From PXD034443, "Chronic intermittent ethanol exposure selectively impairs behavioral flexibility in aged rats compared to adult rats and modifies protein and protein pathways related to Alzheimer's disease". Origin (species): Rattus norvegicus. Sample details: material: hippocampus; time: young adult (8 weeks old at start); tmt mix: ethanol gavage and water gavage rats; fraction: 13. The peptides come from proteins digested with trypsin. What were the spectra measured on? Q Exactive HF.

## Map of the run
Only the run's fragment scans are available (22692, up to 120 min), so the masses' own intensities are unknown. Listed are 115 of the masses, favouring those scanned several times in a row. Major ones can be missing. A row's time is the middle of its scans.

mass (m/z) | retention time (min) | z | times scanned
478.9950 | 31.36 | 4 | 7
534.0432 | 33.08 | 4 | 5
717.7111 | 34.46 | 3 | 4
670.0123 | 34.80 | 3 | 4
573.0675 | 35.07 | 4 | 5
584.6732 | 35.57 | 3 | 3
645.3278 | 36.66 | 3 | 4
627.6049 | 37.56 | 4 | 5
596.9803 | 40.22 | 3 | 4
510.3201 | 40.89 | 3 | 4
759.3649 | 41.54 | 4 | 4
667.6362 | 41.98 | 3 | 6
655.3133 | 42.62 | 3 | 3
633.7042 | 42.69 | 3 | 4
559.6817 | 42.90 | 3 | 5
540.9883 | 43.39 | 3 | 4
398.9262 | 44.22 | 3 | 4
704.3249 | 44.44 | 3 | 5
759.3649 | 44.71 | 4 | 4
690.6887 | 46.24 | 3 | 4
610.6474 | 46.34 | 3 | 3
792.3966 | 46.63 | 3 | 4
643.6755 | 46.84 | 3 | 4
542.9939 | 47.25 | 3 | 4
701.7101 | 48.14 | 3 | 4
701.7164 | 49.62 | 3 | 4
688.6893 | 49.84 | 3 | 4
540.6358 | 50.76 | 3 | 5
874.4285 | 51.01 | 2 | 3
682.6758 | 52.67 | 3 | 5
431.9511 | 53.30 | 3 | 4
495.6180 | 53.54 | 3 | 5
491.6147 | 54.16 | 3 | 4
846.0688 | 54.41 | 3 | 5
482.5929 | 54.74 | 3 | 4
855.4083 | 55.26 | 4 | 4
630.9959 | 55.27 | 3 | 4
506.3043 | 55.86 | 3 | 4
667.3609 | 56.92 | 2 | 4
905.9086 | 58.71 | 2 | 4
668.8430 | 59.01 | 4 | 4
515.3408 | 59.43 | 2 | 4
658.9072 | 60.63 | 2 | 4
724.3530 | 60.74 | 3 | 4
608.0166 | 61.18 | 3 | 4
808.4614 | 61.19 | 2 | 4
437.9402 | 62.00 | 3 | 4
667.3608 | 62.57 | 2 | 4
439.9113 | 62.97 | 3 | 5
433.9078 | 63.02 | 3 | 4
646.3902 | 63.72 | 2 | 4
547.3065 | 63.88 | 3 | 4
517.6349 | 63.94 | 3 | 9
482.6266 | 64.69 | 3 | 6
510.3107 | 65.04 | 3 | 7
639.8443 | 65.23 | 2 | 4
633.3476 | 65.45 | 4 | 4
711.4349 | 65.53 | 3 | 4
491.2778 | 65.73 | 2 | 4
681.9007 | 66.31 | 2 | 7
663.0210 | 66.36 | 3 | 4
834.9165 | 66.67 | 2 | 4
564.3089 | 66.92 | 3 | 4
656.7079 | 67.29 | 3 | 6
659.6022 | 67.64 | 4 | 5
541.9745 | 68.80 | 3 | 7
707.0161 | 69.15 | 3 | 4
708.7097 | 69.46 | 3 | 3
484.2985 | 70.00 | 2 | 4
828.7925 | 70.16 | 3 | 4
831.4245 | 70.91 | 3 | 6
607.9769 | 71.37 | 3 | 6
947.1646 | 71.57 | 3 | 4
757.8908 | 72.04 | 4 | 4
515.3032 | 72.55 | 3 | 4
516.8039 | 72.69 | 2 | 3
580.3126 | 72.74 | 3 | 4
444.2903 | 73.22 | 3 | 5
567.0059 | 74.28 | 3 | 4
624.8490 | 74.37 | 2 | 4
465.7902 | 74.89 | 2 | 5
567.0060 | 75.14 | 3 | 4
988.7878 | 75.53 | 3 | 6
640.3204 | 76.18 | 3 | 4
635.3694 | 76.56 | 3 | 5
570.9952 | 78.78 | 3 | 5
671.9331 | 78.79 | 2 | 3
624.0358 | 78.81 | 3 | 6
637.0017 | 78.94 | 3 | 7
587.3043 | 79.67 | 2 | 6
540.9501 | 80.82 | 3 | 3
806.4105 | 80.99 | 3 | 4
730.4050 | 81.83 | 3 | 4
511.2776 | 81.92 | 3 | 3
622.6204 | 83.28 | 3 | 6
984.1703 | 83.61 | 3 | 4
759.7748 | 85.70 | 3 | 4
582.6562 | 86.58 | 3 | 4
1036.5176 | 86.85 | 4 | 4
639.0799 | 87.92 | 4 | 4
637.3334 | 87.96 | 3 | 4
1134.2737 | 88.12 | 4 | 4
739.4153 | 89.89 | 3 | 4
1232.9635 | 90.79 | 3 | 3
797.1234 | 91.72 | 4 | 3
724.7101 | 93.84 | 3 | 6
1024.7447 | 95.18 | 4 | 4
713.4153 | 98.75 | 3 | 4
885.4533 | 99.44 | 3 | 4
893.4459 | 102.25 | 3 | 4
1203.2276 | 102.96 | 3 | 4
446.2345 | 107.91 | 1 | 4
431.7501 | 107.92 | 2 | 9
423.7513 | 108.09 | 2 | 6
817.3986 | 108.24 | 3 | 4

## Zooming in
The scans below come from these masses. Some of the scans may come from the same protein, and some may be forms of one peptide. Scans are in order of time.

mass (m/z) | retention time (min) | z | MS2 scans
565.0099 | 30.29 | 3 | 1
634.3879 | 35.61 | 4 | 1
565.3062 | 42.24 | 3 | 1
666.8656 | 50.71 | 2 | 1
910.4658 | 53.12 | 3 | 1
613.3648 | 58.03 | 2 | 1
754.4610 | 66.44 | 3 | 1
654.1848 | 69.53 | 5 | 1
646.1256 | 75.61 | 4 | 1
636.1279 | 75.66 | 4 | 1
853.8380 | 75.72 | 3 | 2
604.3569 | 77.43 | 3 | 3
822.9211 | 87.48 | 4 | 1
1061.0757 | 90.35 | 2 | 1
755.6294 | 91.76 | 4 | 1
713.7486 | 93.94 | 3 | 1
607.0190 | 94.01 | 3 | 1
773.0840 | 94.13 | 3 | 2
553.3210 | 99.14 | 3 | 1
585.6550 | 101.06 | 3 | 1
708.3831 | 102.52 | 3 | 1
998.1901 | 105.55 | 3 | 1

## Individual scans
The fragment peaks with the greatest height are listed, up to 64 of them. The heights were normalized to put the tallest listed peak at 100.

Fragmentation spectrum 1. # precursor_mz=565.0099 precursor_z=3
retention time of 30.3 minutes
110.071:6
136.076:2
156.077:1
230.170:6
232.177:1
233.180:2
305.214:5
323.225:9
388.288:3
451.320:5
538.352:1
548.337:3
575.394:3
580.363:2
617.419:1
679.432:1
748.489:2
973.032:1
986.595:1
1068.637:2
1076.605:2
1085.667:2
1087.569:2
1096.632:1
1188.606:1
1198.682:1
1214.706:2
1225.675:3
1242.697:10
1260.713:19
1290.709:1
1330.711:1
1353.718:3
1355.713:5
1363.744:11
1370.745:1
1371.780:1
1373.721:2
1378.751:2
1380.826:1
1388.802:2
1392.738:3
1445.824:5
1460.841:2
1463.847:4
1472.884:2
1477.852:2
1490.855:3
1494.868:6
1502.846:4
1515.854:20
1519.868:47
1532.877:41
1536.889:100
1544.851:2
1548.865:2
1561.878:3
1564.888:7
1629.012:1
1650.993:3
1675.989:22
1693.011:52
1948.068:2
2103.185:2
Ions assigned: y1 = 451.320, y2 = 580.363, y3 = 679.432, y7 = 1076.605, b2 = 617.419, b8 = 1242.697, y8-H2O = 1214.706, b7-NH3 = 1096.632, b8-NH3 = 1225.675, precursor = 1693.011, cleaved tag = 305.214
Plausible peptides:
1) (+304.21)-RRPGGWVEK(+304.21) | 90%

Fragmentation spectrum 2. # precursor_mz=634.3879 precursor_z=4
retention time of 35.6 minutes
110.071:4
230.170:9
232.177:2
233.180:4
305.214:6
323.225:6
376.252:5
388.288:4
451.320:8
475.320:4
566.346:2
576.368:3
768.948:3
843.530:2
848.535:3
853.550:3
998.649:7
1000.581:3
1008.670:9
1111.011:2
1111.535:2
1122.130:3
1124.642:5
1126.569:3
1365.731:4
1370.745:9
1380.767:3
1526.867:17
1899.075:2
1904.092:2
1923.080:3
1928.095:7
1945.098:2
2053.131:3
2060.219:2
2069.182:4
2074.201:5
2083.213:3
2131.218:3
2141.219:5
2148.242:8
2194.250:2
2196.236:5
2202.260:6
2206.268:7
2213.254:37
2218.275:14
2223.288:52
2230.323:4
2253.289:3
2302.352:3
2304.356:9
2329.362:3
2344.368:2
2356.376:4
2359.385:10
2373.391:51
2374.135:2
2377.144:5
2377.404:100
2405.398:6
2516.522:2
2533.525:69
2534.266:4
Ions assigned: y1 = 451.320, y2 = 566.346, y3 = 998.649, y8 = 1526.867, y10 = 2060.219, b1 = 376.252, b2 = 475.320, b3 = 576.368, b4 = 1008.670, b9++ = 768.948, cleaved tag = 305.214
Plausible peptides:
1) (+304.21)-AVTK(+304.21)PTTNDK(+304.21)DK(+304.21) | 90%

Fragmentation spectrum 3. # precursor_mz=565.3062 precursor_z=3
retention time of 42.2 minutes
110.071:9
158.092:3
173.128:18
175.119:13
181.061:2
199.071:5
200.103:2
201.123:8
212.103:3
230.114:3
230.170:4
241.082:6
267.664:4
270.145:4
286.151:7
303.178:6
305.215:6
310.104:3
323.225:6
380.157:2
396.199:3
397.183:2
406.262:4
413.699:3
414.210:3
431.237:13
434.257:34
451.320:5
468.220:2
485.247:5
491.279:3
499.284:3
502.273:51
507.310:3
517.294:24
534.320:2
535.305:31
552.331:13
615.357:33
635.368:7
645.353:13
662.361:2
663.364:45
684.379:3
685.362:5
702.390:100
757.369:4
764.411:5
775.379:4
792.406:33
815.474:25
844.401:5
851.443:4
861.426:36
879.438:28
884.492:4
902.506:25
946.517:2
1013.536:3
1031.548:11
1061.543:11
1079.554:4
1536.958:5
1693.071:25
Ions assigned: y1 = 175.119, y2 = 303.178, y3 = 431.237, y4 = 502.273, y5 = 615.357, y6 = 702.390, y7 = 815.474, y8 = 902.506, y9 = 1031.548, b1 = 434.257, b2 = 535.305, b3 = 663.364, b4 = 792.406, b5 = 879.438, b7 = 1079.554, y1-NH3 = 158.092, y2-NH3 = 286.151, y3-NH3 = 414.210, y4-NH3 = 485.247, y6-H2O = 684.379, y6-NH3 = 685.362, y8-H2O = 884.492, y9-H2O = 1013.536, b2-H2O = 517.294, b3-H2O = 645.353, b4-NH3 = 775.379, b5-H2O = 861.426, b7-H2O = 1061.543, a1 = 406.262, a2 = 507.310, a3 = 635.368, a4 = 764.411, a5 = 851.443, internal-SL-CO = 173.128, internal-AQ = 200.103, internal-SL = 201.123, internal-TQ-H2O = 212.103, internal-TQ = 230.114, cleaved tag = 305.215
Plausible peptides:
1) (+304.21)-ETQESLSLAQQR | 99%

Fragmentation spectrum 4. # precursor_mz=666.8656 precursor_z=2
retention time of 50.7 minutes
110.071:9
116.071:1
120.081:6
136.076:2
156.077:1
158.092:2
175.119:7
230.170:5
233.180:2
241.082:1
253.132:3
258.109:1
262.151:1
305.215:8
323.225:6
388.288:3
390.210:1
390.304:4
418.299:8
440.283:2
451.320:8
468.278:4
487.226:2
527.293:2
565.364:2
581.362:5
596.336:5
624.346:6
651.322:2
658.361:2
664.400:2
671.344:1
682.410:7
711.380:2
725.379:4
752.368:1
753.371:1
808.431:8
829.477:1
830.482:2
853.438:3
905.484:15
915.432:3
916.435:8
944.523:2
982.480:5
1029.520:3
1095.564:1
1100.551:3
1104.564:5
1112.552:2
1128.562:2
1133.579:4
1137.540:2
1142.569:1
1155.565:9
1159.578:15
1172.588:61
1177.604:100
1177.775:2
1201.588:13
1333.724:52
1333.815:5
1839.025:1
Ions assigned: y1 = 175.119, y2 = 262.151, y3 = 390.210, y5 = 651.322, y6 = 752.368, y7 = 915.432, b1 = 418.299, b2 = 581.362, b3 = 682.410, b4 = 829.477, y1-NH3 = 158.092, y4-NH3 = 487.226, b3-H2O = 664.400, a1 = 390.304, imm F = 120.081, imm Y = 136.076, cleaved tag = 305.215
Plausible peptides:
1) (+304.21)-IYTFNQSR | 90%

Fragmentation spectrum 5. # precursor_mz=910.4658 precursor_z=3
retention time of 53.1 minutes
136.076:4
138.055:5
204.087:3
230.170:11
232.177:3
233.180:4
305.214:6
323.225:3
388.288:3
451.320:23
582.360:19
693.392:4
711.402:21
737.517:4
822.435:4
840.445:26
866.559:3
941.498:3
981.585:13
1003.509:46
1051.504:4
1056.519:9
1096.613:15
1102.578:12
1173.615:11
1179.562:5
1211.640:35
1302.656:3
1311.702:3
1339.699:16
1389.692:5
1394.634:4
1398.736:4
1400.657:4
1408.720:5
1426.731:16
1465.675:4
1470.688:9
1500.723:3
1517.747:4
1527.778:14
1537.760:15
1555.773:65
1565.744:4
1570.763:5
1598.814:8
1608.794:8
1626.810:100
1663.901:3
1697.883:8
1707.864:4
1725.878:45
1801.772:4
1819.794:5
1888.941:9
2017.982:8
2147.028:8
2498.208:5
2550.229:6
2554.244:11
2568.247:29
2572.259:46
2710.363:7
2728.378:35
Ions assigned: y1 = 451.320, y2 = 582.360, y3 = 711.402, y4 = 840.445, y5 = 1003.509, y6 = 1102.578, y7 = 1173.615, y8 = 1302.656, y9 = 1389.692, y10 = 1517.747, b1 = 737.517, b2 = 866.559, b3 = 981.585, b4 = 1096.613, b5 = 1211.640, b6 = 1339.699, b7 = 1426.731, b8 = 1555.773, b9 = 1626.810, b10 = 1725.878, b11 = 1888.941, b12 = 2017.982, b13 = 2147.028, y3-H2O = 693.392, y4-H2O = 822.435, y10-NH3 = 1500.723, b7-H2O = 1408.720, b8-H2O = 1537.760, b9-H2O = 1608.794, b10-H2O = 1707.864, a6 = 1311.702, a7 = 1398.736, a8 = 1527.778, a9 = 1598.814, a10 = 1697.883, precursor = 2728.378, imm Y = 136.076, cleaved tag = 305.214
Plausible peptides:
1) (+304.21)-K(+304.21)EDDDQSEAVYEEMK(+304.21) at M+1 | 99%

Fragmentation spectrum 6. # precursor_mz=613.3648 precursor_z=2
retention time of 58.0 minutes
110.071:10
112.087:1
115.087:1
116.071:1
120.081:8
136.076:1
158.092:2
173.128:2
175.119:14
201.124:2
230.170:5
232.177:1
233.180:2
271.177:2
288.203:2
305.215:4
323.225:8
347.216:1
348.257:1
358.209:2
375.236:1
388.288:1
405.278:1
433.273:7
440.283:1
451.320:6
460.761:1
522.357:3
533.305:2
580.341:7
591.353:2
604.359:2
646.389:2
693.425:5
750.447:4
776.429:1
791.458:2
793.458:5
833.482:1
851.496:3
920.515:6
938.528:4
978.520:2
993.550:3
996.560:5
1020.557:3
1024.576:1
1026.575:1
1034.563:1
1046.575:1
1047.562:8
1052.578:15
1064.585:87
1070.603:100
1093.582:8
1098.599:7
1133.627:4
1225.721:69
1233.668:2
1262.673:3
Ions assigned: y1 = 175.119, y2 = 288.203, y3 = 375.236, y5 = 533.305, y6 = 646.389, y7 = 793.458, b1 = 433.273, b2 = 580.341, b3 = 693.425, b4 = 750.447, b5 = 851.496, b6 = 938.528, y1-NH3 = 158.092, y2-NH3 = 271.177, y3-NH3 = 358.209, y7-NH3 = 776.429, b5-H2O = 833.482, b6-H2O = 920.515, a1 = 405.278, precursor-H2O++ = 604.359, precursor = 1225.721, imm R-NH3 = 112.087, imm F = 120.081, cleaved tag = 305.215
Plausible peptides:
1) (+304.21)-QFLGTSLR | 99%

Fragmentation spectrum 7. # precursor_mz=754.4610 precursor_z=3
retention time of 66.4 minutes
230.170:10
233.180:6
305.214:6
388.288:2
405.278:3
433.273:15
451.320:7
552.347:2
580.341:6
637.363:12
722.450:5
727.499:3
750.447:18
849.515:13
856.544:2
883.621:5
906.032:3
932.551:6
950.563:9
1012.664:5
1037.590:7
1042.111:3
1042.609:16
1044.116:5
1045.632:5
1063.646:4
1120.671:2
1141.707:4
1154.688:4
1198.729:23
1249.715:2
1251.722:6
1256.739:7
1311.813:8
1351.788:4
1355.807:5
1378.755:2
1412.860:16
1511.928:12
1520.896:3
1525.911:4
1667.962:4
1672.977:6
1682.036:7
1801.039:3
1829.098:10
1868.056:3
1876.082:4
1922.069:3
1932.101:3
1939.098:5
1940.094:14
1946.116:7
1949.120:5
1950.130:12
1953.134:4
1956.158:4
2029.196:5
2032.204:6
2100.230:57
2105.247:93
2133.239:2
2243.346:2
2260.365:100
Ions assigned: y1 = 451.320, y2 = 883.621, y3 = 1012.664, y4 = 1141.707, y5 = 1198.729, y6 = 1311.813, y7 = 1412.860, y8 = 1511.928, y10 = 1682.036, y11 = 1829.098, b1 = 433.273, b2 = 580.341, b3 = 637.363, b4 = 750.447, b5 = 849.515, b6 = 950.563, b7 = 1063.646, b8 = 1120.671, b9 = 1249.715, b10 = 1378.755, b11++ = 906.032, b6-H2O = 932.551, b7-H2O = 1045.632, a1 = 405.278, a2 = 552.347, a4 = 722.450, cleaved tag = 305.214
Plausible peptides:
1) (+304.21)-QFGIVTIGEEK(+304.21)K(+304.21) | 99%

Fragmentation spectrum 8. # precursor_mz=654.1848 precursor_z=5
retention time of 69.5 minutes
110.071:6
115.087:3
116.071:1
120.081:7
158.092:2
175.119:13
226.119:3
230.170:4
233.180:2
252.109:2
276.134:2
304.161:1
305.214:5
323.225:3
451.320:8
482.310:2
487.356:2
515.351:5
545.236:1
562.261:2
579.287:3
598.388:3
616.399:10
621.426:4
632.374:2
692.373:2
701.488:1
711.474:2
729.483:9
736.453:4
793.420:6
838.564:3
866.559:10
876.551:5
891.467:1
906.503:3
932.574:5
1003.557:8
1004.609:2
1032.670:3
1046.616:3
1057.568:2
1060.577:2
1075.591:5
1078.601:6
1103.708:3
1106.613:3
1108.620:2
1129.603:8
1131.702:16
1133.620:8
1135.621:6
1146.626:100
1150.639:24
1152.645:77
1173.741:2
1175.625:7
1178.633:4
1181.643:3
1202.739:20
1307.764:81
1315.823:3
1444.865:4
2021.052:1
Ions assigned: nothing assigned
Plausible peptides: no reliable match

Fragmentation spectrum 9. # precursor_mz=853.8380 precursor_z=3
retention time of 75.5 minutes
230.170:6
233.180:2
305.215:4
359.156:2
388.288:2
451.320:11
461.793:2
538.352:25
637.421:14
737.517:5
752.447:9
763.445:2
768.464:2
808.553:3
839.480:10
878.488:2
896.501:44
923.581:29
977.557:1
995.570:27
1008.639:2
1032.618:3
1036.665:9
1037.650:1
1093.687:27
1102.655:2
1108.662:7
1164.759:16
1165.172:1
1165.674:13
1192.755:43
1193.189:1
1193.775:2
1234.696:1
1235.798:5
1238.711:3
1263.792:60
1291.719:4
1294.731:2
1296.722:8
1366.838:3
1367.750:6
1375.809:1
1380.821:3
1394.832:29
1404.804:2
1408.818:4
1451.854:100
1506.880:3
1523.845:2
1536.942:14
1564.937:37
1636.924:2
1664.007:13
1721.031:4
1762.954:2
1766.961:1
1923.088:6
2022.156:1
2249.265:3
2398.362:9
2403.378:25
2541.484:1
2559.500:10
Ions assigned: y1 = 451.320, y2 = 538.352, y3 = 637.421, y4 = 752.447, y5 = 839.480, y6 = 896.501, y7 = 995.570, y8 = 1108.662, y9 = 1165.674, y10 = 1296.722, y11 = 1367.750, y13 = 1523.845, y14 = 1636.924, b1 = 737.517, b2 = 808.553, b3 = 923.581, b4 = 1036.665, b5 = 1093.687, b6 = 1192.755, b7 = 1263.792, b8 = 1394.832, b9 = 1451.854, b10 = 1564.937, b11 = 1664.007, b12 = 1721.031, b14 = 1923.088, b15 = 2022.156, y6-H2O = 878.488, y7-H2O = 977.557, a6 = 1164.759, a7 = 1235.798, a8 = 1366.838, a10 = 1536.942, precursor = 2559.500, internal-VGSD = 359.156, cleaved tag = 305.215
Plausible peptides:
1) (+304.21)-K(+304.21)ADIGVAMGIVGSDVSK(+304.21) | 99%

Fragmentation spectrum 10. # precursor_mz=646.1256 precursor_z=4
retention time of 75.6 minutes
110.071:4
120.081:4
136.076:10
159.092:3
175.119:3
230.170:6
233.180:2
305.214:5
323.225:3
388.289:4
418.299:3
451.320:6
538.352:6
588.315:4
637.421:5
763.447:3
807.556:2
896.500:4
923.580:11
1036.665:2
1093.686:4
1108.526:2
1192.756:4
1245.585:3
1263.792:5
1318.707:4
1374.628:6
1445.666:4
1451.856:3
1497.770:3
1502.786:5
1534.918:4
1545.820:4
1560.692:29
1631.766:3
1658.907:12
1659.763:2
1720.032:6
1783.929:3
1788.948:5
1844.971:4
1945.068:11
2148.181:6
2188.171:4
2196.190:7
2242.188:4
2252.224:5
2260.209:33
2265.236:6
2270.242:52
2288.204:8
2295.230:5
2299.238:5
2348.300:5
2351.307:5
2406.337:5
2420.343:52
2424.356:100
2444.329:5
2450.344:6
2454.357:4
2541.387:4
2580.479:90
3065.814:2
Ions assigned: y1 = 451.320, y2 = 538.352, y3 = 637.421, y10 = 1318.707, y13 = 1545.820, y14 = 1658.907, y16 = 1844.971, b3 = 923.580, b4 = 1036.665, b5 = 1093.686, b6 = 1192.756, b7 = 1263.792, b9 = 1451.856, b14 = 1945.068, cleaved tag = 305.214
Plausible peptides:
1) (+304.21)-K(+304.21)ADIGVAMGIVGSDVSK(+304.21) with a sodium ion in place of a proton (+21.982 Da) (unlocalised) | 40%
2) something unlisted | 60%

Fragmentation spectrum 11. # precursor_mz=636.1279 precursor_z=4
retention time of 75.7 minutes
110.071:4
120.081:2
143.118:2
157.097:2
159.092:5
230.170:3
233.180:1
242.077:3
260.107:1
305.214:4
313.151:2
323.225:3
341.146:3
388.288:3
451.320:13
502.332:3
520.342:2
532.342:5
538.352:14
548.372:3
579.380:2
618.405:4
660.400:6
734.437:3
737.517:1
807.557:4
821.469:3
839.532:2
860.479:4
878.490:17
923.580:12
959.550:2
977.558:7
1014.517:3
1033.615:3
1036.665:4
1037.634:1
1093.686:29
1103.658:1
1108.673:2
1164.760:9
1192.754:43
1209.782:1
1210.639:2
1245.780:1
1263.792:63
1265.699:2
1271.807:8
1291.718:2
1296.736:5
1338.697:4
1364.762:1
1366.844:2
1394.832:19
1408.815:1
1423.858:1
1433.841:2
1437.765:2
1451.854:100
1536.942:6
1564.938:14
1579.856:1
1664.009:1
Compared with scan 9, this peptide measures about 18.01 Da lighter. Recurring here: scan 9's b6, b7, b8, b9, b10, b11, y1 and y2. Moved by the same mass: that scan's y4 to 734.437, y5 to 821.469, y6 to 878.490, y7 to 977.558.
Ions assigned: y1 = 451.320, y2 = 538.352, y4 = 734.437, y5 = 821.469, y6 = 878.490, y7 = 977.558, b1 = 737.517, b3 = 923.580, b4 = 1036.665, b5 = 1093.686, b6 = 1192.754, b7 = 1263.792, b8 = 1394.832, b9 = 1451.854, b10 = 1564.938, b11 = 1664.009, y2-H2O = 520.342, y6-H2O = 860.479, y7-H2O = 959.550, b7-H2O = 1245.780, b9-H2O = 1433.841, a6 = 1164.760, a8 = 1366.844, a9 = 1423.858, a10 = 1536.942, internal-GV = 157.097, internal-GSD(-18.01) = 242.077, internal-AMG = 260.107, internal-VGSD(-18.01) = 341.146, cleaved tag = 305.214
Plausible peptides:
1) (+304.21)-K(+304.21)ADIGVAMGIVGSD(-18.01)VSK(+304.21) | 55%
2) (+304.21)-K(+304.21)ADIGVAMGIVGSDVS(-18.01)K(+304.21) | 20%
3) (+304.21)-K(+304.21)ADIGVAMGIVGS(-18.01)DVSK(+304.21) | 10%
These differ only in where the modification sits.

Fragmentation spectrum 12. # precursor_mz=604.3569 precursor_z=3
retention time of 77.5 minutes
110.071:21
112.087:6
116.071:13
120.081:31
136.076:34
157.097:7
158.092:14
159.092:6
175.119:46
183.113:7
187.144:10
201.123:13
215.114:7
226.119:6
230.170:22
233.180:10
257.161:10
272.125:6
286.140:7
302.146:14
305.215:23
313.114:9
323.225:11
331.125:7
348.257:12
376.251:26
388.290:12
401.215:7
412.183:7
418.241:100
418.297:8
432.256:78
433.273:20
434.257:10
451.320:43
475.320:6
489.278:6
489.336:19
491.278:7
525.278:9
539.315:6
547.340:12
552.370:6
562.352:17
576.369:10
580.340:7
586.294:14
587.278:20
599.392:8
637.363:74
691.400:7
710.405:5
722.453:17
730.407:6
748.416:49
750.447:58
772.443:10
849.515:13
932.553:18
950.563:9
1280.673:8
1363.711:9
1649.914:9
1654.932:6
Compared with scan 7, the neutral mass is about 450.31 Da lighter. Shared peaks include scan 7's b1, b2, b3, b4, b5, b6 and y1. Shifted by that mass: that scan's y3 to 562.352 (y2 here), y4 to 691.400 (y3 here), y5 to 748.416 (y4 here).
Ions assigned: y1 = 451.320, y2 = 562.352, y3 = 691.400, y4 = 748.416, b1 = 433.273, b2 = 580.340, b3 = 637.363, b4 = 750.447, b5 = 849.515, b6 = 950.563, y4-H2O = 730.407, b6-H2O = 932.553, a4 = 722.453, imm F = 120.081, cleaved tag = 305.215
Plausible peptides:
1) (+304.21)-QFGIVTIGEE(-18.01)K(+304.21) | 75%
2) (+304.21)-QFGIVTIGE(-18.01)EK(+304.21) | 10%
These differ only in where the modification sits.

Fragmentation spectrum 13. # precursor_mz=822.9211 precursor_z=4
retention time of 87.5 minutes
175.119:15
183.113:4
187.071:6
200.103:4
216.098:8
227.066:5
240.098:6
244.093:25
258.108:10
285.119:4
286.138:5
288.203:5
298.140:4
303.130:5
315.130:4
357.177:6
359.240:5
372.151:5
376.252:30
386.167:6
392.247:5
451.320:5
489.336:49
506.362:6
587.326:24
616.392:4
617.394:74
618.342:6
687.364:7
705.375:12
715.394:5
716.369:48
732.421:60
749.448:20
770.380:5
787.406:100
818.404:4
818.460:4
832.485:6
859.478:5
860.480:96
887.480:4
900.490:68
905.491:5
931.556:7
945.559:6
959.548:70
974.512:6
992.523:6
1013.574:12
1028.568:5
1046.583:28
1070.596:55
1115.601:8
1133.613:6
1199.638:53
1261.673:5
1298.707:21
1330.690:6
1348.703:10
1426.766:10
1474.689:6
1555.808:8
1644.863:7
Ions assigned: y1 = 175.119, y2 = 288.203, y3 = 359.240, y5 = 587.326, y6 = 716.369, y7 = 787.406, y8 = 900.490, y9 = 1013.574, y10 = 1070.596, y11 = 1199.638, y12 = 1298.707, y13 = 1426.766, y14 = 1555.808, b1 = 376.252, b2 = 489.336, b3 = 617.394, b4 = 732.421, b5 = 860.480, b6 = 959.548, b7 = 1046.583, b8 = 1133.613, b9 = 1261.673, b10 = 1348.703, y7-NH3 = 770.380, y13-NH3++ = 705.375, b4-NH3 = 715.394, b7-H2O = 1028.568, b8-H2O = 1115.601, b10-H2O = 1330.690, a5 = 832.485, a6 = 931.556, internal-AD = 187.071, internal-AQ = 200.103, internal-SQ = 216.098, internal-QE-H2O = 240.098, internal-QD = 244.093, internal-QE = 258.108, internal-SSQ-H2O = 285.119, internal-VEG = 286.138, internal-SSQ = 303.130, internal-DAQ = 315.130, internal-LQD = 357.177, internal-QDQ = 372.151, internal-QEQ = 386.167
Plausible peptides:
1) (+304.21)-ALQDQVSSQSADAQEQVEGLLAENNALR | 99%

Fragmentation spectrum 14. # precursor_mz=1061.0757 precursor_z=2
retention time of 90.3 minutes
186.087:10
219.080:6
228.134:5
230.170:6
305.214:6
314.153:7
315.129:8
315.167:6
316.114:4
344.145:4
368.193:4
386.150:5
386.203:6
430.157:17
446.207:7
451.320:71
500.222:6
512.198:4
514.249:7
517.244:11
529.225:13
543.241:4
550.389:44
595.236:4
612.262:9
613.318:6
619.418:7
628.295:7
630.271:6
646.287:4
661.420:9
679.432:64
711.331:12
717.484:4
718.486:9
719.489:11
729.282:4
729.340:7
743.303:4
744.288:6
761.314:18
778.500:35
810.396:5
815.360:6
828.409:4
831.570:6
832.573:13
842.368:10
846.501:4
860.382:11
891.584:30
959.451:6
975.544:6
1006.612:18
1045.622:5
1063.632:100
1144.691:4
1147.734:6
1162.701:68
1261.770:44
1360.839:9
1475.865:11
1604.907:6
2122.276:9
Ions assigned: y1 = 451.320, y2 = 550.389, y3 = 679.432, y4 = 778.500, y5 = 891.584, y6 = 1006.612, y7 = 1063.632, y8 = 1162.701, y9 = 1261.770, y10 = 1360.839, y11 = 1475.865, y12 = 1604.907, b2 = 219.080, b4 = 446.207, b5 = 517.244, b6 = 646.287, b7 = 761.314, b8 = 860.382, b9 = 959.451, y3-H2O = 661.420, y7-H2O = 1045.622, y8-H2O = 1144.691, b3-H2O = 314.153, b5-NH3 = 500.222, b7-H2O = 743.303, b7-NH3 = 744.288, b8-H2O = 842.368, internal-NA = 186.087, internal-IN = 228.134, internal-NAE = 315.129, internal-SIN = 315.167, internal-AED = 316.114, internal-EDV = 344.145, internal-SINA = 386.203, internal-NAED = 430.157, cleaved tag = 305.214
Plausible peptides:
1) MSINAEDVVVGDLVEVK(+304.21) | 99%

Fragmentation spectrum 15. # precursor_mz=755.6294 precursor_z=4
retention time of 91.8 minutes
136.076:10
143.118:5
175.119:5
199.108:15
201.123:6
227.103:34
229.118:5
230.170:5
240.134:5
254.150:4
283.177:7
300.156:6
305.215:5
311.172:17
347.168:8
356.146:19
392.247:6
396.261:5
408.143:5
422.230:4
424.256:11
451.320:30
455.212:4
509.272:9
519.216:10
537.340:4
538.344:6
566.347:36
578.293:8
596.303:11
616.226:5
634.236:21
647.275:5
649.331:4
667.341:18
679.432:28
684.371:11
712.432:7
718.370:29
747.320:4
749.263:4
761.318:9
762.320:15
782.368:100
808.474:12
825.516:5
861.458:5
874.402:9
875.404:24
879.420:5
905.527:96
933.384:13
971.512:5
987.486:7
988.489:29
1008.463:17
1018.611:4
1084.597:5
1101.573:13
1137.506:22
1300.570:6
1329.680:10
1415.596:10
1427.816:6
Ions assigned: y1 = 451.320, y2 = 566.347, y3 = 679.432, y4 = 808.474, y5 = 905.527, y6 = 1018.611, b2 = 509.272, b3 = 596.303, b4 = 667.341, b5 = 782.368, b6 = 879.420, b7 = 1008.463, b8 = 1137.506, b9 = 1300.570, b10 = 1415.596, b3-H2O = 578.293, b4-H2O = 649.331, b5-CH4SO = 718.370, internal-PE-CO = 199.108, internal-LS = 201.123, internal-PE = 227.103, internal-DL = 229.118, internal-DLA = 300.156, internal-PEE = 356.146, internal-EYD = 408.143, internal-PEID = 455.212, internal-PEEYD = 634.236, internal-PEEYDL = 747.320, imm Y = 136.076, cleaved tag = 305.215
Plausible peptides:
1) (+304.21)-GM(+15.99)SADPEEYDLADLSSLPEIDK(+304.21) | 99%
Likely interfering peptide: (+304.21)-SPPQEQINMLLNFK(+304.21)/3 at m/z 756.43, with y3 = 712.432, y4 = 825.516, b6 = 971.512, b7 = 1084.597, b9 = 1329.680

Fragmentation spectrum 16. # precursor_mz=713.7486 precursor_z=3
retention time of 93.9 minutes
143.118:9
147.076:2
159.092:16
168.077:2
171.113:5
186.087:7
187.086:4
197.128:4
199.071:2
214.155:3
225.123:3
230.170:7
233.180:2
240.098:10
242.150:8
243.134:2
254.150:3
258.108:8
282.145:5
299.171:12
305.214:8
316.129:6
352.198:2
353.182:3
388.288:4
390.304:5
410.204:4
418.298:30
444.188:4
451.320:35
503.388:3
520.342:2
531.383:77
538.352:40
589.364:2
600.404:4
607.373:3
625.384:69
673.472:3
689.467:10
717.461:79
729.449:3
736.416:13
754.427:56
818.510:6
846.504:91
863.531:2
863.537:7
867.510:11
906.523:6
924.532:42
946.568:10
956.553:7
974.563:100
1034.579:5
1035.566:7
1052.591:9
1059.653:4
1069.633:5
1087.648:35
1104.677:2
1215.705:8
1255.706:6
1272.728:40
Ions assigned: y1 = 451.320, y2 = 538.352, y3 = 625.384, y4 = 754.427, y5 = 867.510, y6 = 924.532, y7 = 1052.591, b1 = 418.298, b2 = 531.383, b3 = 717.461, b4 = 846.504, b5 = 974.563, b6 = 1087.648, b7 = 1215.705, b8 = 1272.728, y2-H2O = 520.342, y3-H2O = 607.373, y4-H2O = 736.416, y6-H2O = 906.523, y7-H2O = 1034.579, y7-NH3 = 1035.566, b5-H2O = 956.553, b6-H2O = 1069.633, b8-NH3 = 1255.706, a1 = 390.304, a2 = 503.388, a3 = 689.467, a4 = 818.510, a5 = 946.568, a6 = 1059.653, internal-GL-CO = 143.118, internal-GL = 171.113, internal-QG = 186.087, internal-QL-CO = 214.155, internal-LE-H2O = 225.123, internal-EQ-H2O = 240.098, internal-QL = 242.150, internal-LE = 243.134, internal-EQ = 258.108, internal-LQG = 299.171, internal-WE = 316.129, internal-WEQ = 444.188, imm W = 159.092, cleaved tag = 305.214
Plausible peptides:
1) (+304.21)-LLWEQLQGLESSK(+304.21) | 99%

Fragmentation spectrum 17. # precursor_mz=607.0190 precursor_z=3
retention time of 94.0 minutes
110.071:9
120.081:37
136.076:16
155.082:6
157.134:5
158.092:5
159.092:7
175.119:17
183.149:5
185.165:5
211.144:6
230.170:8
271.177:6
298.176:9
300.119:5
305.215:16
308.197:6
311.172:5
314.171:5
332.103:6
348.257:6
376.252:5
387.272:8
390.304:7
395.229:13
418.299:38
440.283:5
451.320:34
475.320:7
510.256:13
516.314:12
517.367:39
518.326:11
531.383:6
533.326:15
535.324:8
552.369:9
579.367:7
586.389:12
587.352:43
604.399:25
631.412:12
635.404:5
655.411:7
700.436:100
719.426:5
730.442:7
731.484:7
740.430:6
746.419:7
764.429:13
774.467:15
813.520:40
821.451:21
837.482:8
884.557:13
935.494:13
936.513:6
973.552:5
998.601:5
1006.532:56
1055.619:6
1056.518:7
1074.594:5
Ions assigned: y1 = 175.119, y3 = 387.272, y4 = 516.314, y5 = 587.352, y6 = 700.436, y7 = 813.520, y8 = 884.557, y9 = 998.601, y10 = 1055.619, b1 = 418.299, b2 = 517.367, b3 = 604.399, b4 = 764.429, b5 = 821.451, b6 = 935.494, b7 = 1006.532, y1-NH3 = 158.092, y2-NH3 = 271.177, b3-H2O = 586.389, b4-H2O = 746.419, a1 = 390.304, internal-IAE = 314.171, internal-C(+57.02)GN = 332.103, cleaved tag = 305.215
Plausible peptides:
1) (+304.21)-IVSC(+57.02)GNAIIAEVLR | 99%

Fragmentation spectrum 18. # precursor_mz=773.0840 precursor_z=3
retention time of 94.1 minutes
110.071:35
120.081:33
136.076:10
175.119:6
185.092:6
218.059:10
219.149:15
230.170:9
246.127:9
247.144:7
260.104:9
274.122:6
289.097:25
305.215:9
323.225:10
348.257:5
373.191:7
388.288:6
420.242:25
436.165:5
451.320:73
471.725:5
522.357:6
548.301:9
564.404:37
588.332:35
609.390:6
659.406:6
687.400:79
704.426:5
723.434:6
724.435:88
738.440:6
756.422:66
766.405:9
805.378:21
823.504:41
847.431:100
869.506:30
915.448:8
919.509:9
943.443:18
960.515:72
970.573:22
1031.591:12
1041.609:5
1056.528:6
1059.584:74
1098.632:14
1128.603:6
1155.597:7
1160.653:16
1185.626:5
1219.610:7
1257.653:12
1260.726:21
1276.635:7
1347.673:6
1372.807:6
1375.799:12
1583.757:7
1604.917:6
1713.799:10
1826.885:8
Ions assigned: y1 = 451.320, y2 = 564.404, y3 = 724.435, y4 = 823.504, y5 = 970.573, y6 = 1041.609, y7 = 1098.632, b1 = 420.242, b3 = 588.332, b4 = 687.400, b5 = 847.431, b6 = 960.515, b7 = 1059.584, b8 = 1219.610, b9 = 1276.635, b10 = 1347.673, a4 = 659.406, a7 = 1031.591, internal-C(+57.02)G = 218.059, internal-FV-CO = 219.149, internal-C(+57.02)L-CO = 246.127, internal-FV = 247.144, internal-VC(+57.02) = 260.104, internal-C(+57.02)L = 274.122, internal-C(+57.02)GA = 289.097, internal-VC(+57.02)L = 373.191, internal-C(+57.02)GAF = 436.165, imm F = 120.081, cleaved tag = 305.215
Plausible peptides:
1) (+304.21)-DPAVC(+57.02)LVC(+57.02)GAFVC(+57.02)LK(+304.21) | 99%

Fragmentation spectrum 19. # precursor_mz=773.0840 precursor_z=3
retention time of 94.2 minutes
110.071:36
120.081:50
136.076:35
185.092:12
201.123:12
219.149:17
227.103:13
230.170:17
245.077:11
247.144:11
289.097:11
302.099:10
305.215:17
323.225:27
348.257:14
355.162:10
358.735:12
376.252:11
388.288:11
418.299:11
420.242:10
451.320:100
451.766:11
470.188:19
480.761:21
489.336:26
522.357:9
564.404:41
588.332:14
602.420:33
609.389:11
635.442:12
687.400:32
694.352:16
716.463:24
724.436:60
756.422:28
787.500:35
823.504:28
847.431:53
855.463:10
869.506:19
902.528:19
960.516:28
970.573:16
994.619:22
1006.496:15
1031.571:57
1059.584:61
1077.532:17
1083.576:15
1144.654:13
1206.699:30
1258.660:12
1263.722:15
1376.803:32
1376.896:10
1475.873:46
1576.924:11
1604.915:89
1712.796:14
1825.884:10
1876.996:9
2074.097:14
The same precursor as scan 18 and at about the same time. The peaks in common include that scan's b5, b6, b7, y1, y2, y3, y4 and y5.
Ions assigned: y1 = 451.320, y2 = 564.404, y3 = 724.436, y4 = 823.504, y5 = 970.573, y8 = 1258.660, b1 = 420.242, b3 = 588.332, b4 = 687.400, b5 = 847.431, b6 = 960.516, b7 = 1059.584, internal-C(+57.02)GA = 289.097, imm F = 120.081, cleaved tag = 305.215
Plausible peptides:
1) (+304.21)-DPAVC(+57.02)LVC(+57.02)GAFVC(+57.02)LK(+304.21) | 99%

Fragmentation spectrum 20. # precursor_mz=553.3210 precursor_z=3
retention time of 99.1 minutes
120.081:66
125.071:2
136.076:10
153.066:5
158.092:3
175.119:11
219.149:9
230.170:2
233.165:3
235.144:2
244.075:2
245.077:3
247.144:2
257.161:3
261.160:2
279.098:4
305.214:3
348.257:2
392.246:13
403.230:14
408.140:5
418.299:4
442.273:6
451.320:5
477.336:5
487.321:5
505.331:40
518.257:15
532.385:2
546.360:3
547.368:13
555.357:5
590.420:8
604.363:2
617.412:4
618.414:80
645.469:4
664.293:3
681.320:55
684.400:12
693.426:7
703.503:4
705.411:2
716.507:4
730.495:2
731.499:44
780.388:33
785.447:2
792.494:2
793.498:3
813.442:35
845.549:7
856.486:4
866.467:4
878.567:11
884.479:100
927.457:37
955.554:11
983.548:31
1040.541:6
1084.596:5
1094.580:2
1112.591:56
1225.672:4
Ions assigned: y1 = 175.119, y3 = 403.230, y4 = 518.257, y5 = 681.320, y6 = 780.388, y7 = 927.457, y8 = 1040.541, b1 = 392.246, b2 = 505.331, b3 = 618.414, b4 = 731.499, b5 = 878.567, y1-NH3 = 158.092, y2-NH3 = 257.161, y5-NH3 = 664.293, b2-H2O = 487.321, a2 = 477.336, a3 = 590.420, a4 = 703.503, internal-FV-CO = 219.149, internal-IF-CO = 233.165, internal-DE = 245.077, internal-FV = 247.144, internal-IF = 261.160, internal-YD = 279.098, internal-YDE = 408.140, imm F = 120.081, imm Y = 136.076, cleaved tag = 305.214
Plausible peptides:
1) (+304.21)-SLLIFVYDEVR | 99%

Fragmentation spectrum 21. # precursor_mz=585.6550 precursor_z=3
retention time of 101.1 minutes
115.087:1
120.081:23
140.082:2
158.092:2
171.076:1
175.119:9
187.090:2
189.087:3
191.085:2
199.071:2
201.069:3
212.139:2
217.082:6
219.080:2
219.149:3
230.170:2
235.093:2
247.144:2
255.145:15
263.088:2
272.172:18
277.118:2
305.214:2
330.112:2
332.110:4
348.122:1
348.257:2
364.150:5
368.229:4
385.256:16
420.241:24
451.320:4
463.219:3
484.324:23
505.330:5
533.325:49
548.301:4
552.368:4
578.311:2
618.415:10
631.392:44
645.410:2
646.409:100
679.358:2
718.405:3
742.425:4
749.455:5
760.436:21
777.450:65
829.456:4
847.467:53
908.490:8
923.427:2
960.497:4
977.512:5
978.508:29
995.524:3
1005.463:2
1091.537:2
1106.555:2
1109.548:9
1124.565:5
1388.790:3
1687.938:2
Ions assigned: y1 = 175.119, y2 = 272.172, y3 = 385.256, y4 = 484.324, y5 = 631.392, y6 = 760.436, y7 = 847.467, y8 = 978.508, y9 = 1109.548, b1 = 420.241, b2 = 533.325, b3 = 646.409, b4 = 777.450, b5 = 908.490, b6 = 995.524, b7 = 1124.565, y1-NH3 = 158.092, y2-NH3 = 255.145, y3-NH3 = 368.229, y6-H2O = 742.425, y7-H2O = 829.456, y8-H2O = 960.497, y9-H2O = 1091.537, b6-H2O = 977.512, b7-H2O = 1106.555, a2 = 505.330, a3 = 618.415, a4 = 749.455, internal-SE-CO = 189.087, internal-MS-CO = 191.085, internal-SE-H2O = 199.071, internal-MS-H2O = 201.069, internal-SE = 217.082, internal-MS = 219.080, internal-FV-CO = 219.149, internal-MM-CO = 235.093, internal-FV = 247.144, internal-MM = 263.088, internal-EF = 277.118, internal-MSE-H2O = 330.112, internal-MSE = 348.122, internal-SEF = 364.150, internal-SEFV = 463.219, imm F = 120.081, cleaved tag = 305.214
Plausible peptides:
1) (+304.21)-DLLMMSEFVLPR | 99%

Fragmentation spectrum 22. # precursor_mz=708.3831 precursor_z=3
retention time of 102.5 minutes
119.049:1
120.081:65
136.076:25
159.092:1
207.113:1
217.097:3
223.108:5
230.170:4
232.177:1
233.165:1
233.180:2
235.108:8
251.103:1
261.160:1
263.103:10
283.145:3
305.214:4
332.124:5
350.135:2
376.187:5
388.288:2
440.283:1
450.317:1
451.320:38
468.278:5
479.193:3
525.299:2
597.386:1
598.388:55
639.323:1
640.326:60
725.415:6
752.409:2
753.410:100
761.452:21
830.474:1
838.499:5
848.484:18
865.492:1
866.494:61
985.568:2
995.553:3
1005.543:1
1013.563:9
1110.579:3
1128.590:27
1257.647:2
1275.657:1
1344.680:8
Ions assigned: y1 = 451.320, y2 = 598.388, y3 = 761.452, y4 = 848.484, y5 = 995.553, y6 = 1110.579, y7 = 1257.647, b1 = 468.278, b2 = 525.299, b3 = 640.326, b4 = 753.410, b5 = 866.494, b6 = 1013.563, b7 = 1128.590, b8 = 1275.657, y4-H2O = 830.474, b9-H2O = 1344.680, a1 = 440.283, a4 = 725.415, a5 = 838.499, a6 = 985.568, internal-FS-CO = 207.113, internal-FS-H2O = 217.097, internal-SY-CO = 223.108, internal-IF-CO = 233.165, internal-FS = 235.108, internal-SY = 251.103, internal-IF = 261.160, internal-FD = 263.103, internal-DFS-H2O = 332.124, internal-DFS = 350.135, internal-IFD = 376.187, imm F = 120.081, imm Y = 136.076, cleaved tag = 305.214
Plausible peptides:
1) (+304.21)-YGDIIFDFSYFK(+304.21) | 99%

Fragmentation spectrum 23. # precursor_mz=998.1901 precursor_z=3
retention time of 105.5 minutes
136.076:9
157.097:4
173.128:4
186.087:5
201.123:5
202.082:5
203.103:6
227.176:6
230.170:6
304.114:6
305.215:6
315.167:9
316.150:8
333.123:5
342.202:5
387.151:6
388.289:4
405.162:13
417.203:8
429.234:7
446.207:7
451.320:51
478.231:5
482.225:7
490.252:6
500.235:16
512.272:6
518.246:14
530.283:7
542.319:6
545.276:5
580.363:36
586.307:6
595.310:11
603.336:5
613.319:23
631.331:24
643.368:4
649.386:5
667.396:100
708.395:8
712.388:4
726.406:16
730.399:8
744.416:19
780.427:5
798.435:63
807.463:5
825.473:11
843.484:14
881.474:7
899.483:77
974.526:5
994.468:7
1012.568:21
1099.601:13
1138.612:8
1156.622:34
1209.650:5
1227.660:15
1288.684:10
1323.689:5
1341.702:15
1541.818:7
Ions assigned: y1 = 451.320, y2 = 580.363, y3 = 667.396, y4 = 798.435, y5 = 899.483, y6 = 1012.568, y7 = 1099.601, y8 = 1156.622, y9 = 1227.660, y10 = 1341.702, y12 = 1541.818, b2 = 203.103, b4 = 405.162, b5 = 518.246, b6 = 631.331, b7 = 744.416, b8 = 843.484, b9 = 974.526, b12 = 1288.684, y3-H2O = 649.386, y4-H2O = 780.427, y5-H2O = 881.474, y8-H2O = 1138.612, y9-H2O = 1209.650, y10-H2O = 1323.689, b4-H2O = 387.151, b5-H2O = 500.235, b6-H2O = 613.319, b7-H2O = 726.406, b8-H2O = 825.473, a5 = 490.252, a6 = 603.336, internal-SL-CO = 173.128, internal-NA = 186.087, internal-SL = 201.123, internal-SN = 202.082, internal-LL = 227.176, internal-TSD = 304.114, internal-SNL = 315.167, internal-SDL = 316.150, internal-MSN = 333.123, internal-DLL = 342.202, internal-SDLL = 429.234, internal-MSNL = 446.207, internal-SNLY = 478.231, imm Y = 136.076, cleaved tag = 305.215
Plausible peptides:
1) TTSDLLLVMSNLYSLNAGSLTMSEK(+304.21) | 99%

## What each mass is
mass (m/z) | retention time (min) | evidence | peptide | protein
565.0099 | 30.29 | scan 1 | (+304.21)-RRPGGWVEK(+304.21) | Atp1a1
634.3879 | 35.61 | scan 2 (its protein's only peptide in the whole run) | (+304.21)-AVTK(+304.21)PTTNDK(+304.21)DK(+304.21) | Aplf (rests on one peptide)
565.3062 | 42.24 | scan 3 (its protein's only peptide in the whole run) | (+304.21)-ETQESLSLAQQR | Ppfia2 (rests on one peptide)
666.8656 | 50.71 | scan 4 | (+304.21)-IYTFNQSR | Ugp2
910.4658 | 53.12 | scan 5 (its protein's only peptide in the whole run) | (+304.21)-K(+304.21)EDDDQSEAVYEEMK(+304.21) at M+1 | Nyap2 (rests on one peptide)
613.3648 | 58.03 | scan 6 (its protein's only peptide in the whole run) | (+304.21)-QFLGTSLR | Galns (rests on one peptide)
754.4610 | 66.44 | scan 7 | (+304.21)-QFGIVTIGEEK(+304.21)K(+304.21) | Gpm6a
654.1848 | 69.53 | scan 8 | no label | -
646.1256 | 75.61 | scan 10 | (+304.21)-K(+304.21)ADIGVAMGIVGSDVSK(+304.21), carrying a sodium ion in place of a proton (+21.982 Da) at an undetermined site (only a guess) | Atp1a1, if the peptide is right
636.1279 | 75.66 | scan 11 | (+304.21)-K(+304.21)ADIGVAMGIVGSD(-18.01)VSK(+304.21) (site uncertain) | Atp1a1
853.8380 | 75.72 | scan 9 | (+304.21)-K(+304.21)ADIGVAMGIVGSDVSK(+304.21) | Atp1a1
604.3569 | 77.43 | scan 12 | (+304.21)-QFGIVTIGEE(-18.01)K(+304.21) (site uncertain) | Gpm6a
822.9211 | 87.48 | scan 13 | (+304.21)-ALQDQVSSQSADAQEQVEGLLAENNALR | Gripap1
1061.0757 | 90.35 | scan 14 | MSINAEDVVVGDLVEVK(+304.21) | Atp1a1
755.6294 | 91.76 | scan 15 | (+304.21)-GM(+15.99)SADPEEYDLADLSSLPEIDK(+304.21) | Por
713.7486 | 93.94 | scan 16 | (+304.21)-LLWEQLQGLESSK(+304.21) | Gripap1
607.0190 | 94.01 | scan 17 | (+304.21)-IVSC(+57.02)GNAIIAEVLR | Washc5
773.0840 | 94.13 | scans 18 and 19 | (+304.21)-DPAVC(+57.02)LVC(+57.02)GAFVC(+57.02)LK(+304.21) | Ubr3
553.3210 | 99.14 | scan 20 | (+304.21)-SLLIFVYDEVR | Atp1a1
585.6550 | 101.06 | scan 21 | (+304.21)-DLLMMSEFVLPR | Ubr3
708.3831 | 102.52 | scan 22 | (+304.21)-YGDIIFDFSYFK(+304.21) | Washc5
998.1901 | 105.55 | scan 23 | TTSDLLLVMSNLYSLNAGSLTMSEK(+304.21) | Ugp2

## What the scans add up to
- Scans 1, 9, 11, 14 and 20: 4 peptides of Sodium/potassium-transporting ATPase subunit alpha-1 (Atp1a1, P06685). These scans cover residues 178-194, 727-743, 995-1005 and 1011-1019 of its 1023 residues. Scan 10 may belong here too.
- Scans 4 and 23: 2 peptides of UTP--glucose-1-phosphate uridylyltransferase (Ugp2, A0A9K3Y8H8). These scans cover residues 185-192 and 397-421 of its 508 residues.
- Scans 7 and 12: 2 peptides of Neuronal membrane glycoprotein M6-a (Gpm6a, Q812E9). These scans cover residues 179-190 of its 278 residues.
- Scans 13 and 16: 2 peptides of GRIP1-associated protein 1 (Gripap1, Q9JHZ4). These scans cover residues 201-213 and 308-335 of its 837 residues.
- Scans 17 and 22: 2 peptides of WASH complex subunit 5 (Washc5, A0A8I6AFP0). These scans cover residues 18-31 and 51-62 of its 1161 residues.
- Scans 18, 19 and 21: 2 peptides of E3 ubiquitin-protein ligase (Ubr3, D4A7F0). These scans cover residues 198-209 and 1773-1787 of its 1886 residues.